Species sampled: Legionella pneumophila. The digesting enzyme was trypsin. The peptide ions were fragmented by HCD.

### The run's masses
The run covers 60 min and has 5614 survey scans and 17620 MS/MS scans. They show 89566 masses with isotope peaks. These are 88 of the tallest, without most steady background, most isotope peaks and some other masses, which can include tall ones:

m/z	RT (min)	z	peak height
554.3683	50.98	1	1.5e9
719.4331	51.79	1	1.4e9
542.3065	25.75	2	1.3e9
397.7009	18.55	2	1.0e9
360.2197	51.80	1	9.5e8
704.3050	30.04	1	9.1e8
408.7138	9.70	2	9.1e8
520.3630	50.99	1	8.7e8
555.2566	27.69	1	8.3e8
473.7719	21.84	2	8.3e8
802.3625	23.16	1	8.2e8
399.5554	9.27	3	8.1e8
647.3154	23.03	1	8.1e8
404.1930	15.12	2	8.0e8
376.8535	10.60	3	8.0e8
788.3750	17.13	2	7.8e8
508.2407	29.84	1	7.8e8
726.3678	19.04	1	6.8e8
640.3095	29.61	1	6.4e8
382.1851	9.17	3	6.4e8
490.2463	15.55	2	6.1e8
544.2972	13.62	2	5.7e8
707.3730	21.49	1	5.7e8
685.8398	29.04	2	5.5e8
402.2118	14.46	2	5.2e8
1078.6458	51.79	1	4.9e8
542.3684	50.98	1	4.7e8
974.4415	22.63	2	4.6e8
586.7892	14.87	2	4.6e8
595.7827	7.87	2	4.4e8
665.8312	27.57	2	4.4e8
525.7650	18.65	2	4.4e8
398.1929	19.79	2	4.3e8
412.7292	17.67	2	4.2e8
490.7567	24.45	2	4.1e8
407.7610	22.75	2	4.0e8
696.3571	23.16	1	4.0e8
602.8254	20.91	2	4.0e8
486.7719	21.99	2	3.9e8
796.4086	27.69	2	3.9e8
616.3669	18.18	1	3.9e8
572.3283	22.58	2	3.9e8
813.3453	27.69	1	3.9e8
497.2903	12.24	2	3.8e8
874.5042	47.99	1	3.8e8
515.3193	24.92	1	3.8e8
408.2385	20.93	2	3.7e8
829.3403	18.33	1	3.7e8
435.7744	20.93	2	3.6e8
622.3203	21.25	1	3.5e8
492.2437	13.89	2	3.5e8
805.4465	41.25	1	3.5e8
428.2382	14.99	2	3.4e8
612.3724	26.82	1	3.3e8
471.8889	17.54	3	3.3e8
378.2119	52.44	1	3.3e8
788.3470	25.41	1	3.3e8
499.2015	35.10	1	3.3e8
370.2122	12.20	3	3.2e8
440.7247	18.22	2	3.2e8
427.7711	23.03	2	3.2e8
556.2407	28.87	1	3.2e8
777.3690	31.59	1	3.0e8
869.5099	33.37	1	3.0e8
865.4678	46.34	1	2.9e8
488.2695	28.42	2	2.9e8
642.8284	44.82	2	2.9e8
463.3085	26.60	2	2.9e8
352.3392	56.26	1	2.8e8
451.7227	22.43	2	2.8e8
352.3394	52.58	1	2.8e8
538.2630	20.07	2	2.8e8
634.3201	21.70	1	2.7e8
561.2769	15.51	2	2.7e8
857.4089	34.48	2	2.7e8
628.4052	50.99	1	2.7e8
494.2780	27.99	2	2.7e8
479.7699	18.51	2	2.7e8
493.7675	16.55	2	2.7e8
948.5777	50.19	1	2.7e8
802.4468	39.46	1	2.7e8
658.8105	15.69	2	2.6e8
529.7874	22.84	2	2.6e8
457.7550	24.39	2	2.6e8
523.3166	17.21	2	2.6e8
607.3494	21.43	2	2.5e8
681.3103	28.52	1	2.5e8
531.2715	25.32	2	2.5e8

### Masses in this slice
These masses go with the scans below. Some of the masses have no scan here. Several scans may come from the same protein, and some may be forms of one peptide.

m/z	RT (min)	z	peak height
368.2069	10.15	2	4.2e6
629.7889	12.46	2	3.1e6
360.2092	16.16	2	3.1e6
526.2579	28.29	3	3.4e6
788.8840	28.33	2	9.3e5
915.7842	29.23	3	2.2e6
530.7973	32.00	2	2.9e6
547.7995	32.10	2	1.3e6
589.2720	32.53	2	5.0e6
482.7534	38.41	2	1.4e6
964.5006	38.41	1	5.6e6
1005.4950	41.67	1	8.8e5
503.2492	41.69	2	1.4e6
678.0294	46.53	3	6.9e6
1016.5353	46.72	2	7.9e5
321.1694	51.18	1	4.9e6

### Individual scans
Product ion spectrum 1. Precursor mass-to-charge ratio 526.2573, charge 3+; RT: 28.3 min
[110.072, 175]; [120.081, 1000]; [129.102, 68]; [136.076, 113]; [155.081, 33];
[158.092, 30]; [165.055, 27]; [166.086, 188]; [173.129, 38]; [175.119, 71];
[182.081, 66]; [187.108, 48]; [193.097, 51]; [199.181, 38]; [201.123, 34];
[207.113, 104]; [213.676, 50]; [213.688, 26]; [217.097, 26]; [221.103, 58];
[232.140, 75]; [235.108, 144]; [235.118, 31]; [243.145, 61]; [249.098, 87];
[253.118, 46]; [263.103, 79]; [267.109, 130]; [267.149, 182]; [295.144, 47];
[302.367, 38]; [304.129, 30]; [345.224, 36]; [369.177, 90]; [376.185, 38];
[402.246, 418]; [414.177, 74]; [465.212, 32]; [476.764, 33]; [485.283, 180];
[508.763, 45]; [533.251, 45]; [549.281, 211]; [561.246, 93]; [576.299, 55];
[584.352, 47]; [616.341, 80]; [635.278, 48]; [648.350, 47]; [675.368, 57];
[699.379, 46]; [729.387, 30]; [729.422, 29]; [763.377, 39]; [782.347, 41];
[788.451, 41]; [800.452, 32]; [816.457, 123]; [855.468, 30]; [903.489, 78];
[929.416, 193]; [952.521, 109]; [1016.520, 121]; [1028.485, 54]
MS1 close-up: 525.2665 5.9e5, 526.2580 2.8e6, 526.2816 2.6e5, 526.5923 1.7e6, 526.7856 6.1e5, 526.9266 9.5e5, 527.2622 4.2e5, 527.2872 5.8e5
Ion assignments:
y1 +R: 175.12
y2 +G: 232.14
y3 +L: 345.22
y4 +G: 402.25
y5 +M[+15.9949]: 549.28
y6 +V: 648.35
y7 +D: 763.38
y10 +PGV: 1016.52
y10(2+): 508.76
b2 +FF: 295.14
b4 +EH: 561.25
b8: 929.42
b8(2+): 465.21
b9 +V: 1028.49
y1-NH3: 158.09
y5-CH4SO: 485.28
y6-CH4SO: 584.35
y7-CH4SO: 699.38
y9-CH4SO: 855.47
y10-CH4SO: 952.52
y10-CH4SO(2+): 476.76
a2: 267.15
a4: 533.25
internal PG: 155.08
internal HP: 235.12
internal EH-H2O: 249.10
internal EH: 267.11
internal PGVD: 369.18
internal FEH: 414.18
imm(H): 110.07
imm(F): 120.08
Sequence: FFEHPGVDVM[+15.9949]GLGR
Confidence: 99%
Close rivals: none

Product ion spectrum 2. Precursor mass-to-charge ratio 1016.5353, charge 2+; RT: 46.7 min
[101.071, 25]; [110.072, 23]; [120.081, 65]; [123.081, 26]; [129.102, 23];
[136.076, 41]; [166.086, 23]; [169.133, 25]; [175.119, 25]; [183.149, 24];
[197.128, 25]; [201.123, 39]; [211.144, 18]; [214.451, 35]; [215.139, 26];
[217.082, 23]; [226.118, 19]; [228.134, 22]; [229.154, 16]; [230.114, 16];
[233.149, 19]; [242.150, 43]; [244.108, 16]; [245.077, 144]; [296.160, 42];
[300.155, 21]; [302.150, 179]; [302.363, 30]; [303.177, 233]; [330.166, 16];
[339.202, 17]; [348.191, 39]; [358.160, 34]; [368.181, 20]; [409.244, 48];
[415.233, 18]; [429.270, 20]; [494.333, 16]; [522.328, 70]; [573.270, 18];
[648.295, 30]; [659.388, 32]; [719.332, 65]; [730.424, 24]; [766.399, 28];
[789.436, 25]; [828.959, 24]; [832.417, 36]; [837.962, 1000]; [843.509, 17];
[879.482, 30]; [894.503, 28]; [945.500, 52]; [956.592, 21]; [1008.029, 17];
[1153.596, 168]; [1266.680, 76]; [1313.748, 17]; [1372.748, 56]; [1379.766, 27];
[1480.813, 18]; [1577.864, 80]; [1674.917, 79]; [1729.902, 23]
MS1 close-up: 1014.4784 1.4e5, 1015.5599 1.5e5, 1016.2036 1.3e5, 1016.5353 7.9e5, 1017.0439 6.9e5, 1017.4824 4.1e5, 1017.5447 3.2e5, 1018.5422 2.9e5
Ion assignments:
y1 +R: 175.12
y2 +Q: 303.18
y5 +TED: 648.30
y6 +A: 719.33
y7 +I: 832.42
y8 +L: 945.50
y10 +HA: 1153.60
y11 +I: 1266.68
y12 +L: 1379.77
y13 +T: 1480.81
y14 +P: 1577.86
y14(2+): 789.44
y15 +P: 1674.92
y15(2+): 837.96
y16(2+) +I: 894.50
b2 +DE: 245.08
b3 +I: 358.16
b7: 766.40
b8 +I: 879.48
b12: 1313.75
b16: 1729.90
y15-H2O(2+): 828.96
a2: 217.08
a3: 330.17
precursor-NH3(2+): 1008.03
internal IP-CO: 183.15
internal TL-H2O: 197.13
internal IP: 211.14
internal TL: 215.14
internal PPT: 296.16
internal IPPT: 409.24
internal PPTLI: 522.33
internal PPTLIH: 659.39
imm(Q): 101.07
imm(H): 110.07
Sequence: DEIPPTLIHALIATEDQR
Confidence: 99%
Close rivals: none

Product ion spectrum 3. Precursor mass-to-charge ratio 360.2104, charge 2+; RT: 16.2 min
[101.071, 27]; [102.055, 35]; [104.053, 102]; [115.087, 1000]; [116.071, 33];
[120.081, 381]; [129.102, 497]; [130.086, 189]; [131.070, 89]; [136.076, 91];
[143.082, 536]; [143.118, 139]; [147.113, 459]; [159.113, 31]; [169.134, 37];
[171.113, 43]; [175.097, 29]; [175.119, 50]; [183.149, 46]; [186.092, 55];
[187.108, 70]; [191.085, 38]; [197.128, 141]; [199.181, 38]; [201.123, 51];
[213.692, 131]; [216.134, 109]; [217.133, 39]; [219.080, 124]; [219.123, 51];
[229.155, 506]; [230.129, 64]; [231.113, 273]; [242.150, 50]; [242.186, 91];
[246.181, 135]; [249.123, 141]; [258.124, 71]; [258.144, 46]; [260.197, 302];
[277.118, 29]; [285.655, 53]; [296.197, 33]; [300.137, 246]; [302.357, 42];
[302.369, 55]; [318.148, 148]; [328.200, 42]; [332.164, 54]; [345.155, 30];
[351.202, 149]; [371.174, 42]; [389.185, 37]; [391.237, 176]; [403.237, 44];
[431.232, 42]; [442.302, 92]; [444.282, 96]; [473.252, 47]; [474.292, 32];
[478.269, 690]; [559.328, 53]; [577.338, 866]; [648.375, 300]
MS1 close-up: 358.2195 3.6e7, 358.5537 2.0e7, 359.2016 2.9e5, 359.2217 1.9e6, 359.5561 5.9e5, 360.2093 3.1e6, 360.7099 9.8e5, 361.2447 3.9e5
Ion assignments:
y1 +K: 147.11
y2 +L: 260.20
y3 +M: 391.24
y4 +S: 478.27
y5 +V: 577.34
y6 +A: 648.38
b2 +AA: 143.08
b3 +V: 242.15
y1-H2O: 129.10
y1-NH3: 130.09
y2-H2O: 242.19
y5-H2O: 559.33
a2: 115.09
precursor-H2O(2+): 351.20
internal AV-CO: 143.12
internal VS-CO: 159.11
internal AV: 171.11
internal VS: 187.11
internal SM-CO: 191.09
internal SM: 219.08
internal AVS: 258.14
internal VSM-H2O: 300.14
internal VSM: 318.15
internal SML: 332.16
internal AVSM: 389.19
internal VSML: 431.23
imm(M): 104.05
Sequence: AAVSMLK
Confidence: 99%
Close rivals: none

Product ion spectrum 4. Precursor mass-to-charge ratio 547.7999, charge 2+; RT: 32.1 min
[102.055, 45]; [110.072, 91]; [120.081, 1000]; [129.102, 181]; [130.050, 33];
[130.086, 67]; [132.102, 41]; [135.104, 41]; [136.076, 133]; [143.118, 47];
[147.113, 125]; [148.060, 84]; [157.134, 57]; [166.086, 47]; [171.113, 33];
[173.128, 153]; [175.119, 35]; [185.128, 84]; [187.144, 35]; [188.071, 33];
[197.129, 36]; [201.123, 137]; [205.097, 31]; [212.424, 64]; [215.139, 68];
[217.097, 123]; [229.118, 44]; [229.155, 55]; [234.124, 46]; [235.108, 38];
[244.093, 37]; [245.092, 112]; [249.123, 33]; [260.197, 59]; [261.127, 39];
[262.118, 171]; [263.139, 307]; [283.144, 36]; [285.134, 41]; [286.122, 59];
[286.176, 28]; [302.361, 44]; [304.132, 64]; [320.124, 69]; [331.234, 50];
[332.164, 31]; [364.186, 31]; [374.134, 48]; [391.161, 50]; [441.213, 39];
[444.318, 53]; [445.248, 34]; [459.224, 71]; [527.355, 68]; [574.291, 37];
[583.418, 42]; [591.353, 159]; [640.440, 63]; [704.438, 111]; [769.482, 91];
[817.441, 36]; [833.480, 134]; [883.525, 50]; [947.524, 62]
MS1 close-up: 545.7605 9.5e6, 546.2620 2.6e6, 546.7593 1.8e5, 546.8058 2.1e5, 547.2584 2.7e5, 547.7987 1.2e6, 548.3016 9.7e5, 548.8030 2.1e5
Ion assignments:
y1 +K: 147.11
y2 +I: 260.20
y3 +A: 331.23
y4 +L: 444.32
y5 +M[+15.9949]: 591.35
y6 +I: 704.44
y7 +E: 833.48
y8 +N: 947.52
b2 +FN: 262.12
b3 +E: 391.16
y1-H2O: 129.10
y1-NH3: 130.09
y5-CH4SO: 527.36
y6-CH4SO: 640.44
y7-CH4SO: 769.48
y8-CH4SO: 883.53
b2-NH3: 245.09
b3-NH3: 374.13
a2: 234.12
internal LA-CO: 157.13
internal LA: 185.13
internal NE: 244.09
internal IM[+15.9949]: 261.13
internal M[+15.9949]LA: 332.16
internal IM[+15.9949]LA: 445.25
imm(E): 102.06
imm(F): 120.08
Sequence: FNEIM[+15.9949]LAIK
Confidence: 99%
Close rivals: none

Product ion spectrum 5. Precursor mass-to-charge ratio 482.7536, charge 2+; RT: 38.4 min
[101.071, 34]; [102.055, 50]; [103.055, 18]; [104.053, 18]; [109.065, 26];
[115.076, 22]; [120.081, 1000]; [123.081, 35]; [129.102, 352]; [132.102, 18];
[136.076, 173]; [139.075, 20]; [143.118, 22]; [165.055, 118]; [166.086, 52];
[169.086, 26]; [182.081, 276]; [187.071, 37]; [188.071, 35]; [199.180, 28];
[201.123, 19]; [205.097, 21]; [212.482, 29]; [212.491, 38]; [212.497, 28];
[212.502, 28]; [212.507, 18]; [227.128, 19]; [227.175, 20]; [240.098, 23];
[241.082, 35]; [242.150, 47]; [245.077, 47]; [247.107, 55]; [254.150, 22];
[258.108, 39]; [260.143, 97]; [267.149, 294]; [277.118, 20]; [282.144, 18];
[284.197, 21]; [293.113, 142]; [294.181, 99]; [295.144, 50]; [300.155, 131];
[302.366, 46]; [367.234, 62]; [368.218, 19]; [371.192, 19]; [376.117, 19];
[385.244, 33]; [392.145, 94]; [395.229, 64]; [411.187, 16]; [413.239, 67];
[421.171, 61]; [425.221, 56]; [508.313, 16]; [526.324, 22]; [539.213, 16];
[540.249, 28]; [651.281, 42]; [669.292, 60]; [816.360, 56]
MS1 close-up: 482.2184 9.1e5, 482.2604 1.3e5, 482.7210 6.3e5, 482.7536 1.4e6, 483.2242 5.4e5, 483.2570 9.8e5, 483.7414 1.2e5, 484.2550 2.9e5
Ion assignments:
y1 +Y: 182.08
b2 +EG: 187.07
b3 +L: 300.16
b4 +L: 413.24
b5 +I: 526.32
y2-H2O: 293.11
y3-H2O: 421.17
b3-H2O: 282.14
b4-H2O: 395.23
b5-H2O: 508.31
a1: 102.06
a4: 385.24
internal GLL: 284.20
internal IQE: 371.19
imm(Q): 101.07
imm(Y): 136.08
Sequence: EGLLIQEY
Confidence: 98%
Close rivals: none

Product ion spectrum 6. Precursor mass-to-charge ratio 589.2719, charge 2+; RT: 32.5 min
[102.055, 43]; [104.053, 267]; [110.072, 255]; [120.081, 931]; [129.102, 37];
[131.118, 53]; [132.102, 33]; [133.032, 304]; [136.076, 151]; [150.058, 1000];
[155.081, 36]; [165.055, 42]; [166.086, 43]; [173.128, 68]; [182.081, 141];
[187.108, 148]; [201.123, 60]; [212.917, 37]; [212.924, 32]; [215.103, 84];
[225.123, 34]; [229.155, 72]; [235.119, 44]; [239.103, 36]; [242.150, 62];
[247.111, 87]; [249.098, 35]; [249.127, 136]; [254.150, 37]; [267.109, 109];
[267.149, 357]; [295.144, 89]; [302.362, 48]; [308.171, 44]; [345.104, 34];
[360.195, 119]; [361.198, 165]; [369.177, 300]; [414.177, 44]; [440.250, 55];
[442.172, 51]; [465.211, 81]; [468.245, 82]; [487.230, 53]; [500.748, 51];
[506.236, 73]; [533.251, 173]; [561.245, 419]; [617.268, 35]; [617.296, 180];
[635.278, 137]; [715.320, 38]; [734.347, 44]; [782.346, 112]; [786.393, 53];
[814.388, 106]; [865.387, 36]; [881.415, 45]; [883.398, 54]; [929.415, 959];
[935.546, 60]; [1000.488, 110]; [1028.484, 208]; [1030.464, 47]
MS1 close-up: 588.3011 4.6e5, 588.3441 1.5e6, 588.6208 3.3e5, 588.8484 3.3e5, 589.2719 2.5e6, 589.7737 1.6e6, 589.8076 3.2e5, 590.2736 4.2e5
Compared with scan 1, this peptide measures about 399.22 Da lighter. Shared peaks include scan 1's b2, b4, b8, b8(2+) and b9. Moved by the same mass: that scan's y5 to 150.06 (y1 here), y6 to 249.13 (y2 here), y10 to 617.30 (y6 here).
Ion assignments:
y1 +M: 150.06
y2 +V: 249.13
y6: 617.30
y8 +EH: 883.40
y9 +F: 1030.46
b2 +FF: 295.14
b4 +EH: 561.25
b6 +PG: 715.32
b7 +V: 814.39
b8 +D: 929.42
b8(2+): 465.21
b9 +V: 1028.48
y8-H2O: 865.39
a2: 267.15
a4: 533.25
a7: 786.39
a9: 1000.49
internal PG: 155.08
internal VD-CO: 187.11
internal VD: 215.10
internal HP: 235.12
internal EH-H2O: 249.10
internal PGV: 254.15
internal EH: 267.11
internal PGVD: 369.18
internal FEH: 414.18
internal PGVDV: 468.25
imm(E): 102.06
imm(M): 104.05
imm(H): 110.07
imm(F): 120.08
Sequence: FFEHPGVDVM
Confidence: 99%
Close rivals: none

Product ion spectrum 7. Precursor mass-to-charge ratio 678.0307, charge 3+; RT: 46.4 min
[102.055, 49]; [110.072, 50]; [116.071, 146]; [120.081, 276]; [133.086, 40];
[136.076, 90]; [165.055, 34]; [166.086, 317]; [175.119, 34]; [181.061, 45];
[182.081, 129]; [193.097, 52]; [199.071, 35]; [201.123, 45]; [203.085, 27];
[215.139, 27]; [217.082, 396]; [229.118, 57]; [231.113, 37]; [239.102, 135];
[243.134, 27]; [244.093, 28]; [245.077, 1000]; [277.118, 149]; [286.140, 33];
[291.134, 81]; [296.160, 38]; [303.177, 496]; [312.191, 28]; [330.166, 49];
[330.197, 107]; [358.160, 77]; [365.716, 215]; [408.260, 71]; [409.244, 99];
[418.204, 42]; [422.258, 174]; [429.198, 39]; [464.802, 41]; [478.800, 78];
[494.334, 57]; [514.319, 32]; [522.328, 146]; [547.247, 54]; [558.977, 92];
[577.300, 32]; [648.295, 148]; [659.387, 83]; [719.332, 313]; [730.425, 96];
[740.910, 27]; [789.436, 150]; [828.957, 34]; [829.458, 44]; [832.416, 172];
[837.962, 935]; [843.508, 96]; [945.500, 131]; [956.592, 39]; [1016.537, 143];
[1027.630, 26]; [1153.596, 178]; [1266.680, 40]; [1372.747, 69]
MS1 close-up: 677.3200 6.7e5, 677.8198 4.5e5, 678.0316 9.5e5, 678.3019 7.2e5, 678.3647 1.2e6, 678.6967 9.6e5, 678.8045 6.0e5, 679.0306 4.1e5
Same neutral mass as scan 2, at another charge and at about the same time. The peaks in common include that scan's y5, y6, y7, y8, y10, y11, y14(2+) and y15(2+).
Ion assignments:
y1 +R: 175.12
y2 +Q: 303.18
y3 +D: 418.20
y4 +E: 547.25
y5 +T: 648.30
y6 +A: 719.33
y7 +I: 832.42
y8 +L: 945.50
y10 +HA: 1153.60
y10(2+): 577.30
y11 +I: 1266.68
y13(2+) +TL: 740.91
y14(2+) +P: 789.44
y15(2+) +P: 837.96
y15(3+): 558.98
b2 +DE: 245.08
b3 +I: 358.16
b9: 1016.54
y15-H2O(2+): 828.96
a2: 217.08
a3: 330.17
internal TL: 215.14
internal EI: 243.13
internal DQ: 244.09
internal PPT: 296.16
internal PTL: 312.19
internal IPPT: 409.24
internal PPTLI: 522.33
internal PPTLIH: 659.39
imm(E): 102.06
imm(H): 110.07
y15-H2O(2+)+i: 829.46
Sequence: DEIPPTLIHALIATEDQR
Confidence: 99%
Close rivals: none

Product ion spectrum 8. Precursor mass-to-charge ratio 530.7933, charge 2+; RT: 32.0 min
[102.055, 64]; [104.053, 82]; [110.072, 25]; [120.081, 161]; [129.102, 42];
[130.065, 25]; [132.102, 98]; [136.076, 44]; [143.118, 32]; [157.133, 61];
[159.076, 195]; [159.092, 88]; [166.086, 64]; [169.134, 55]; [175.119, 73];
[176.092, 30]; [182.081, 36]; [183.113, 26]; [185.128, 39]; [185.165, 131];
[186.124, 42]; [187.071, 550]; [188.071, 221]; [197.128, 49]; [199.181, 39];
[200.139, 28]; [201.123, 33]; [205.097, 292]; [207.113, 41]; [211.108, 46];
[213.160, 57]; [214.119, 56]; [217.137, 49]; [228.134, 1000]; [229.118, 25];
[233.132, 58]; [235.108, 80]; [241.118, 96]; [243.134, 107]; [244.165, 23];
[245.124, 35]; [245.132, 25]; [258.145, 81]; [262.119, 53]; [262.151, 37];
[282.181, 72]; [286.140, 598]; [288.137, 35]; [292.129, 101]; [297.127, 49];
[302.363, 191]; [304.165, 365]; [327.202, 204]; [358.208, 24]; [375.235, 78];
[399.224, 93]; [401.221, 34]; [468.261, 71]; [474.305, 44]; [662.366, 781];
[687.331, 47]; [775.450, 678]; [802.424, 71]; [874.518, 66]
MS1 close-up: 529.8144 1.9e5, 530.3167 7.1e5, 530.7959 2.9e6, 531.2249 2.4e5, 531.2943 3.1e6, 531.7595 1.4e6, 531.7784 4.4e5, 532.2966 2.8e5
Ion assignments:
y1 +R: 175.12
y2 +S: 262.15
y3 +I: 375.24
y4 +V: 474.31
y6 +MG: 662.37
y7 +I: 775.45
y8 +V: 874.52
b2 +DA: 187.07
b3 +V: 286.14
b4 +I: 399.22
y2-NH3: 245.12
y3-NH3: 358.21
a2: 159.08
a3: 258.15
internal IS-H2O: 183.11
internal VI-CO: 185.17
internal IS: 201.12
internal VI: 213.16
internal IM-CO: 217.14
internal IM: 245.13
internal MGV: 288.14
internal VIMG: 401.22
imm(M): 104.05
Sequence: DAVIMGVISR
Confidence: 99%
Close rivals: none

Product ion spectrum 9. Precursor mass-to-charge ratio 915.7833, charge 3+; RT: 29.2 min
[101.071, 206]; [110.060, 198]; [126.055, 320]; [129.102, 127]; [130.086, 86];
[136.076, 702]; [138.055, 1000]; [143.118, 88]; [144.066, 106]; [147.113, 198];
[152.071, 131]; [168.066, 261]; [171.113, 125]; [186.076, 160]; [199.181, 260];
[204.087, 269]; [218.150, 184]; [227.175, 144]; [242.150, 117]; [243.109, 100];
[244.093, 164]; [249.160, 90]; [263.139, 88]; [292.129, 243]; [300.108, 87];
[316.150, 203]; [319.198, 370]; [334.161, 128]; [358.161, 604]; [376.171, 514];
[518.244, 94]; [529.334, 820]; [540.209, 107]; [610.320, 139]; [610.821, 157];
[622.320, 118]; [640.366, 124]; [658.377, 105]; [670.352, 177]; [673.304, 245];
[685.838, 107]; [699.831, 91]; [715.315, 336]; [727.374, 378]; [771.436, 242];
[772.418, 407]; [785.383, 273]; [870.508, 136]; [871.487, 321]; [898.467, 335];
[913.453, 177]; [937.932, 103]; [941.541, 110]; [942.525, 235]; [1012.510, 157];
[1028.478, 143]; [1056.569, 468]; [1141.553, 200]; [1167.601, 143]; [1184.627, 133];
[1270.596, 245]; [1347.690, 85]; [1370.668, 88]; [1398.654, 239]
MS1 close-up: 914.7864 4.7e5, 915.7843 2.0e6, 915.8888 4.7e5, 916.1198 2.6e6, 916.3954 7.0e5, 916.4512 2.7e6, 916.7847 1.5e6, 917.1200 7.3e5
Ion assignments:
y1 +K: 147.11
y2 +A: 218.15
y3 +T: 319.20
y5 +PI: 529.33
y6 +Q[+0.9840]: 658.38
y7 +N: 772.42
y8 +V: 871.49
y9 +A: 942.53
y10 +N: 1056.57
y11 +Q: 1184.63
y12 +Y: 1347.69
b2 +LL: 227.18
b5 +EEH: 622.32
b6 +Y: 785.38
b7 +I: 898.47
b8 +N: 1012.51
b9 +E: 1141.55
b10 +E: 1270.60
b11 +Q: 1398.65
b11(2+): 699.83
b15(2+): 937.93
y1-H2O: 129.10
y1-NH3: 130.09
y6-H2O: 640.37
y11-NH3: 1167.60
a2: 199.18
a11: 1370.67
internal AV-CO: 143.12
internal AV: 171.11
internal QN: 243.11
internal NE: 244.09
internal QY: 292.13
imm(Q): 101.07
imm(Y): 136.08
Sequence: LLEEHYINEEQYQNAVNQ[+0.9840]PITAK
Confidence: 95%
Close rivals: none

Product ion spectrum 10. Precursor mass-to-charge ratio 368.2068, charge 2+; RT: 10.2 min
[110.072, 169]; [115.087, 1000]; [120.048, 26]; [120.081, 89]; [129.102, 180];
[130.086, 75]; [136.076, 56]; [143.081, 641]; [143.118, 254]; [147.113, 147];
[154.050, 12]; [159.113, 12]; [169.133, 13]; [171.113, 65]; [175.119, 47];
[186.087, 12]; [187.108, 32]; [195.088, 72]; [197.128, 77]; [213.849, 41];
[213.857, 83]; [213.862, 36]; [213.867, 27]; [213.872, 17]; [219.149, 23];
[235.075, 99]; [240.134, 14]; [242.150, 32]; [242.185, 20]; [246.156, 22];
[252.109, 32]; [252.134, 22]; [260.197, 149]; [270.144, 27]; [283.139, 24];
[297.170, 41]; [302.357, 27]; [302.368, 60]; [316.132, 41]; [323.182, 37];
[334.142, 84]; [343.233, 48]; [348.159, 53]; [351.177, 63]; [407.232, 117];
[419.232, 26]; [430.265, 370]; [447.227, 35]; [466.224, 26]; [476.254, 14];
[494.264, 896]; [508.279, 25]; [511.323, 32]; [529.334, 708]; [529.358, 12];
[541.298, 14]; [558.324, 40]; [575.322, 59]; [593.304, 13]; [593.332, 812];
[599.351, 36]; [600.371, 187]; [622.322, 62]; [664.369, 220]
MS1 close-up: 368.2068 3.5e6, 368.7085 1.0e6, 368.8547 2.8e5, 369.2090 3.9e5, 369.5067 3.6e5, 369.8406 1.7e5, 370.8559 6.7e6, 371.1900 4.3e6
Against scan 3, this peptide measures about 15.99 Da heavier. The peaks in common include that scan's b2, b3, y1 and y2. Shifted by that mass: that scan's y3 to 407.23, y4 to 494.26, y5 to 593.33, y6 to 664.37.
Ion assignments:
y1 +K: 147.11
y2 +L: 260.20
y3 +M[+15.9949]: 407.23
y4 +S: 494.26
y5 +V: 593.33
y5(2+): 297.17
y6 +A: 664.37
b2 +AA: 143.08
b3 +V: 242.15
y1-H2O: 129.10
y1-NH3: 130.09
y2-H2O: 242.19
y3-CH4SO: 343.23
y4-CH4SO: 430.27
y4-H2O: 476.25
y5-CH4SO: 529.33
y5-H2O: 575.32
y6-CH4SO: 600.37
a2: 115.09
internal AV-CO: 143.12
internal VS-CO: 159.11
internal AV: 171.11
internal VS: 187.11
internal SM[+15.9949]: 235.08
internal VSM[+15.9949]-H2O: 316.13
internal VSM[+15.9949]: 334.14
internal SM[+15.9949]L: 348.16
internal VSM[+15.9949]L: 447.23
Sequence: AAVSM[+15.9949]LK
Confidence: 99%
Close rivals: none

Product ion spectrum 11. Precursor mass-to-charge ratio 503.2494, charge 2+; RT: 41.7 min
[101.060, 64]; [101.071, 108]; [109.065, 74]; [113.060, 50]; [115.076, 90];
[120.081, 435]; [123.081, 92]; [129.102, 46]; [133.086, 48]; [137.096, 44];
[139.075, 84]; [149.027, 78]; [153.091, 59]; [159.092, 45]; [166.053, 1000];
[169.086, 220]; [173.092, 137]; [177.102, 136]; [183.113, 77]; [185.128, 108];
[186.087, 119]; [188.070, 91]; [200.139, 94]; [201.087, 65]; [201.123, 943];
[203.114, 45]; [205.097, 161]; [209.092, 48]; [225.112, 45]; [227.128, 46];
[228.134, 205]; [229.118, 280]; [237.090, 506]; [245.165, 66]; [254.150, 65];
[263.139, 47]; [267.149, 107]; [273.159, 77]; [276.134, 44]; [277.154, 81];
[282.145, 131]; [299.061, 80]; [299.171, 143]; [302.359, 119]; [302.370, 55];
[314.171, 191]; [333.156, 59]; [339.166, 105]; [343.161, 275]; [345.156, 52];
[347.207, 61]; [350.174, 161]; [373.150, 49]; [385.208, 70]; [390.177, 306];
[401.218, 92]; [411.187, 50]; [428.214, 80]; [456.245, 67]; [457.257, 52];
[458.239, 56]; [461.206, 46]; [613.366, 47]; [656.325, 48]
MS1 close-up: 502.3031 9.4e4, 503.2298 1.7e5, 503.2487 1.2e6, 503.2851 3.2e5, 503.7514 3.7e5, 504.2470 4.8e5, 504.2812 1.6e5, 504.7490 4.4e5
Ion assignments:
y1 +M[+15.9949]: 166.05
y2 +A: 237.09
y3 +L: 350.17
b2 +DL: 229.12
b3 +N: 343.16
b4 +L: 456.25
b6 +AE: 656.33
y2-CH4SO: 173.09
y4-H2O: 461.21
a2: 201.12
internal NLA: 299.17
internal LAE: 314.17
internal AELA: 385.21
internal NLAE: 428.21
Sequence: DLNLAELAM[+15.9949]
Confidence: 99%
Close rivals: none

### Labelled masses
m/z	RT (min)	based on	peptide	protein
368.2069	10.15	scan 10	AAVSM[+15.9949]LK	Penicillin-binding protein 1A (A0AAN5T091)
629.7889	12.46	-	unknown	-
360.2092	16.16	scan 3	AAVSMLK	Penicillin-binding protein 1A (A0AAN5T091)
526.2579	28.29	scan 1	FFEHPGVDVM[+15.9949]GLGR	Penicillin-binding protein 1A (A0AAN5T091)
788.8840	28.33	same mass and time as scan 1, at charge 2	FFEHPGVDVM[+15.9949]GLGR	Penicillin-binding protein 1A (A0AAN5T091)
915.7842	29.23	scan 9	LLEEHYINEEQYQNAVNQ[+0.9840]PITAK	Penicillin-binding protein 1A (A0AAN5T091)
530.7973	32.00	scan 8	DAVIMGVISR	Tryptophan/tyrosine permease (A0A2S6F3G4)
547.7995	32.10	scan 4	FNEIM[+15.9949]LAIK	Penicillin-binding protein 1A (A0AAN5T091)
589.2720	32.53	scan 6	FFEHPGVDVM	Penicillin-binding protein 1A (A0AAN5T091)
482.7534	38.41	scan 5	EGLLIQEY	Penicillin-binding protein 1A (A0AAN5T091)
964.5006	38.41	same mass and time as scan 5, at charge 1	EGLLIQEY	Penicillin-binding protein 1A (A0AAN5T091)
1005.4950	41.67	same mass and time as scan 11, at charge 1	DLNLAELAM[+15.9949]	Penicillin-binding protein 1A (A0AAN5T091)
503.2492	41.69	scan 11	DLNLAELAM[+15.9949]	Penicillin-binding protein 1A (A0AAN5T091)
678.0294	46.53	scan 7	DEIPPTLIHALIATEDQR	Penicillin-binding protein 1A (A0AAN5T091)
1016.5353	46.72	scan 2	DEIPPTLIHALIATEDQR	Penicillin-binding protein 1A (A0AAN5T091)
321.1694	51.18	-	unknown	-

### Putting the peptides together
- Scans 1, 2, 3, 4, 5, 6, 7, 9, 10 and 11: 8 peptides of Penicillin-binding protein 1A (JBJ86_05290, A0AAN5T091). These scans cover residues 58-65, 76-114, 145-153, 194-202 and 233-255 of its 794 residues.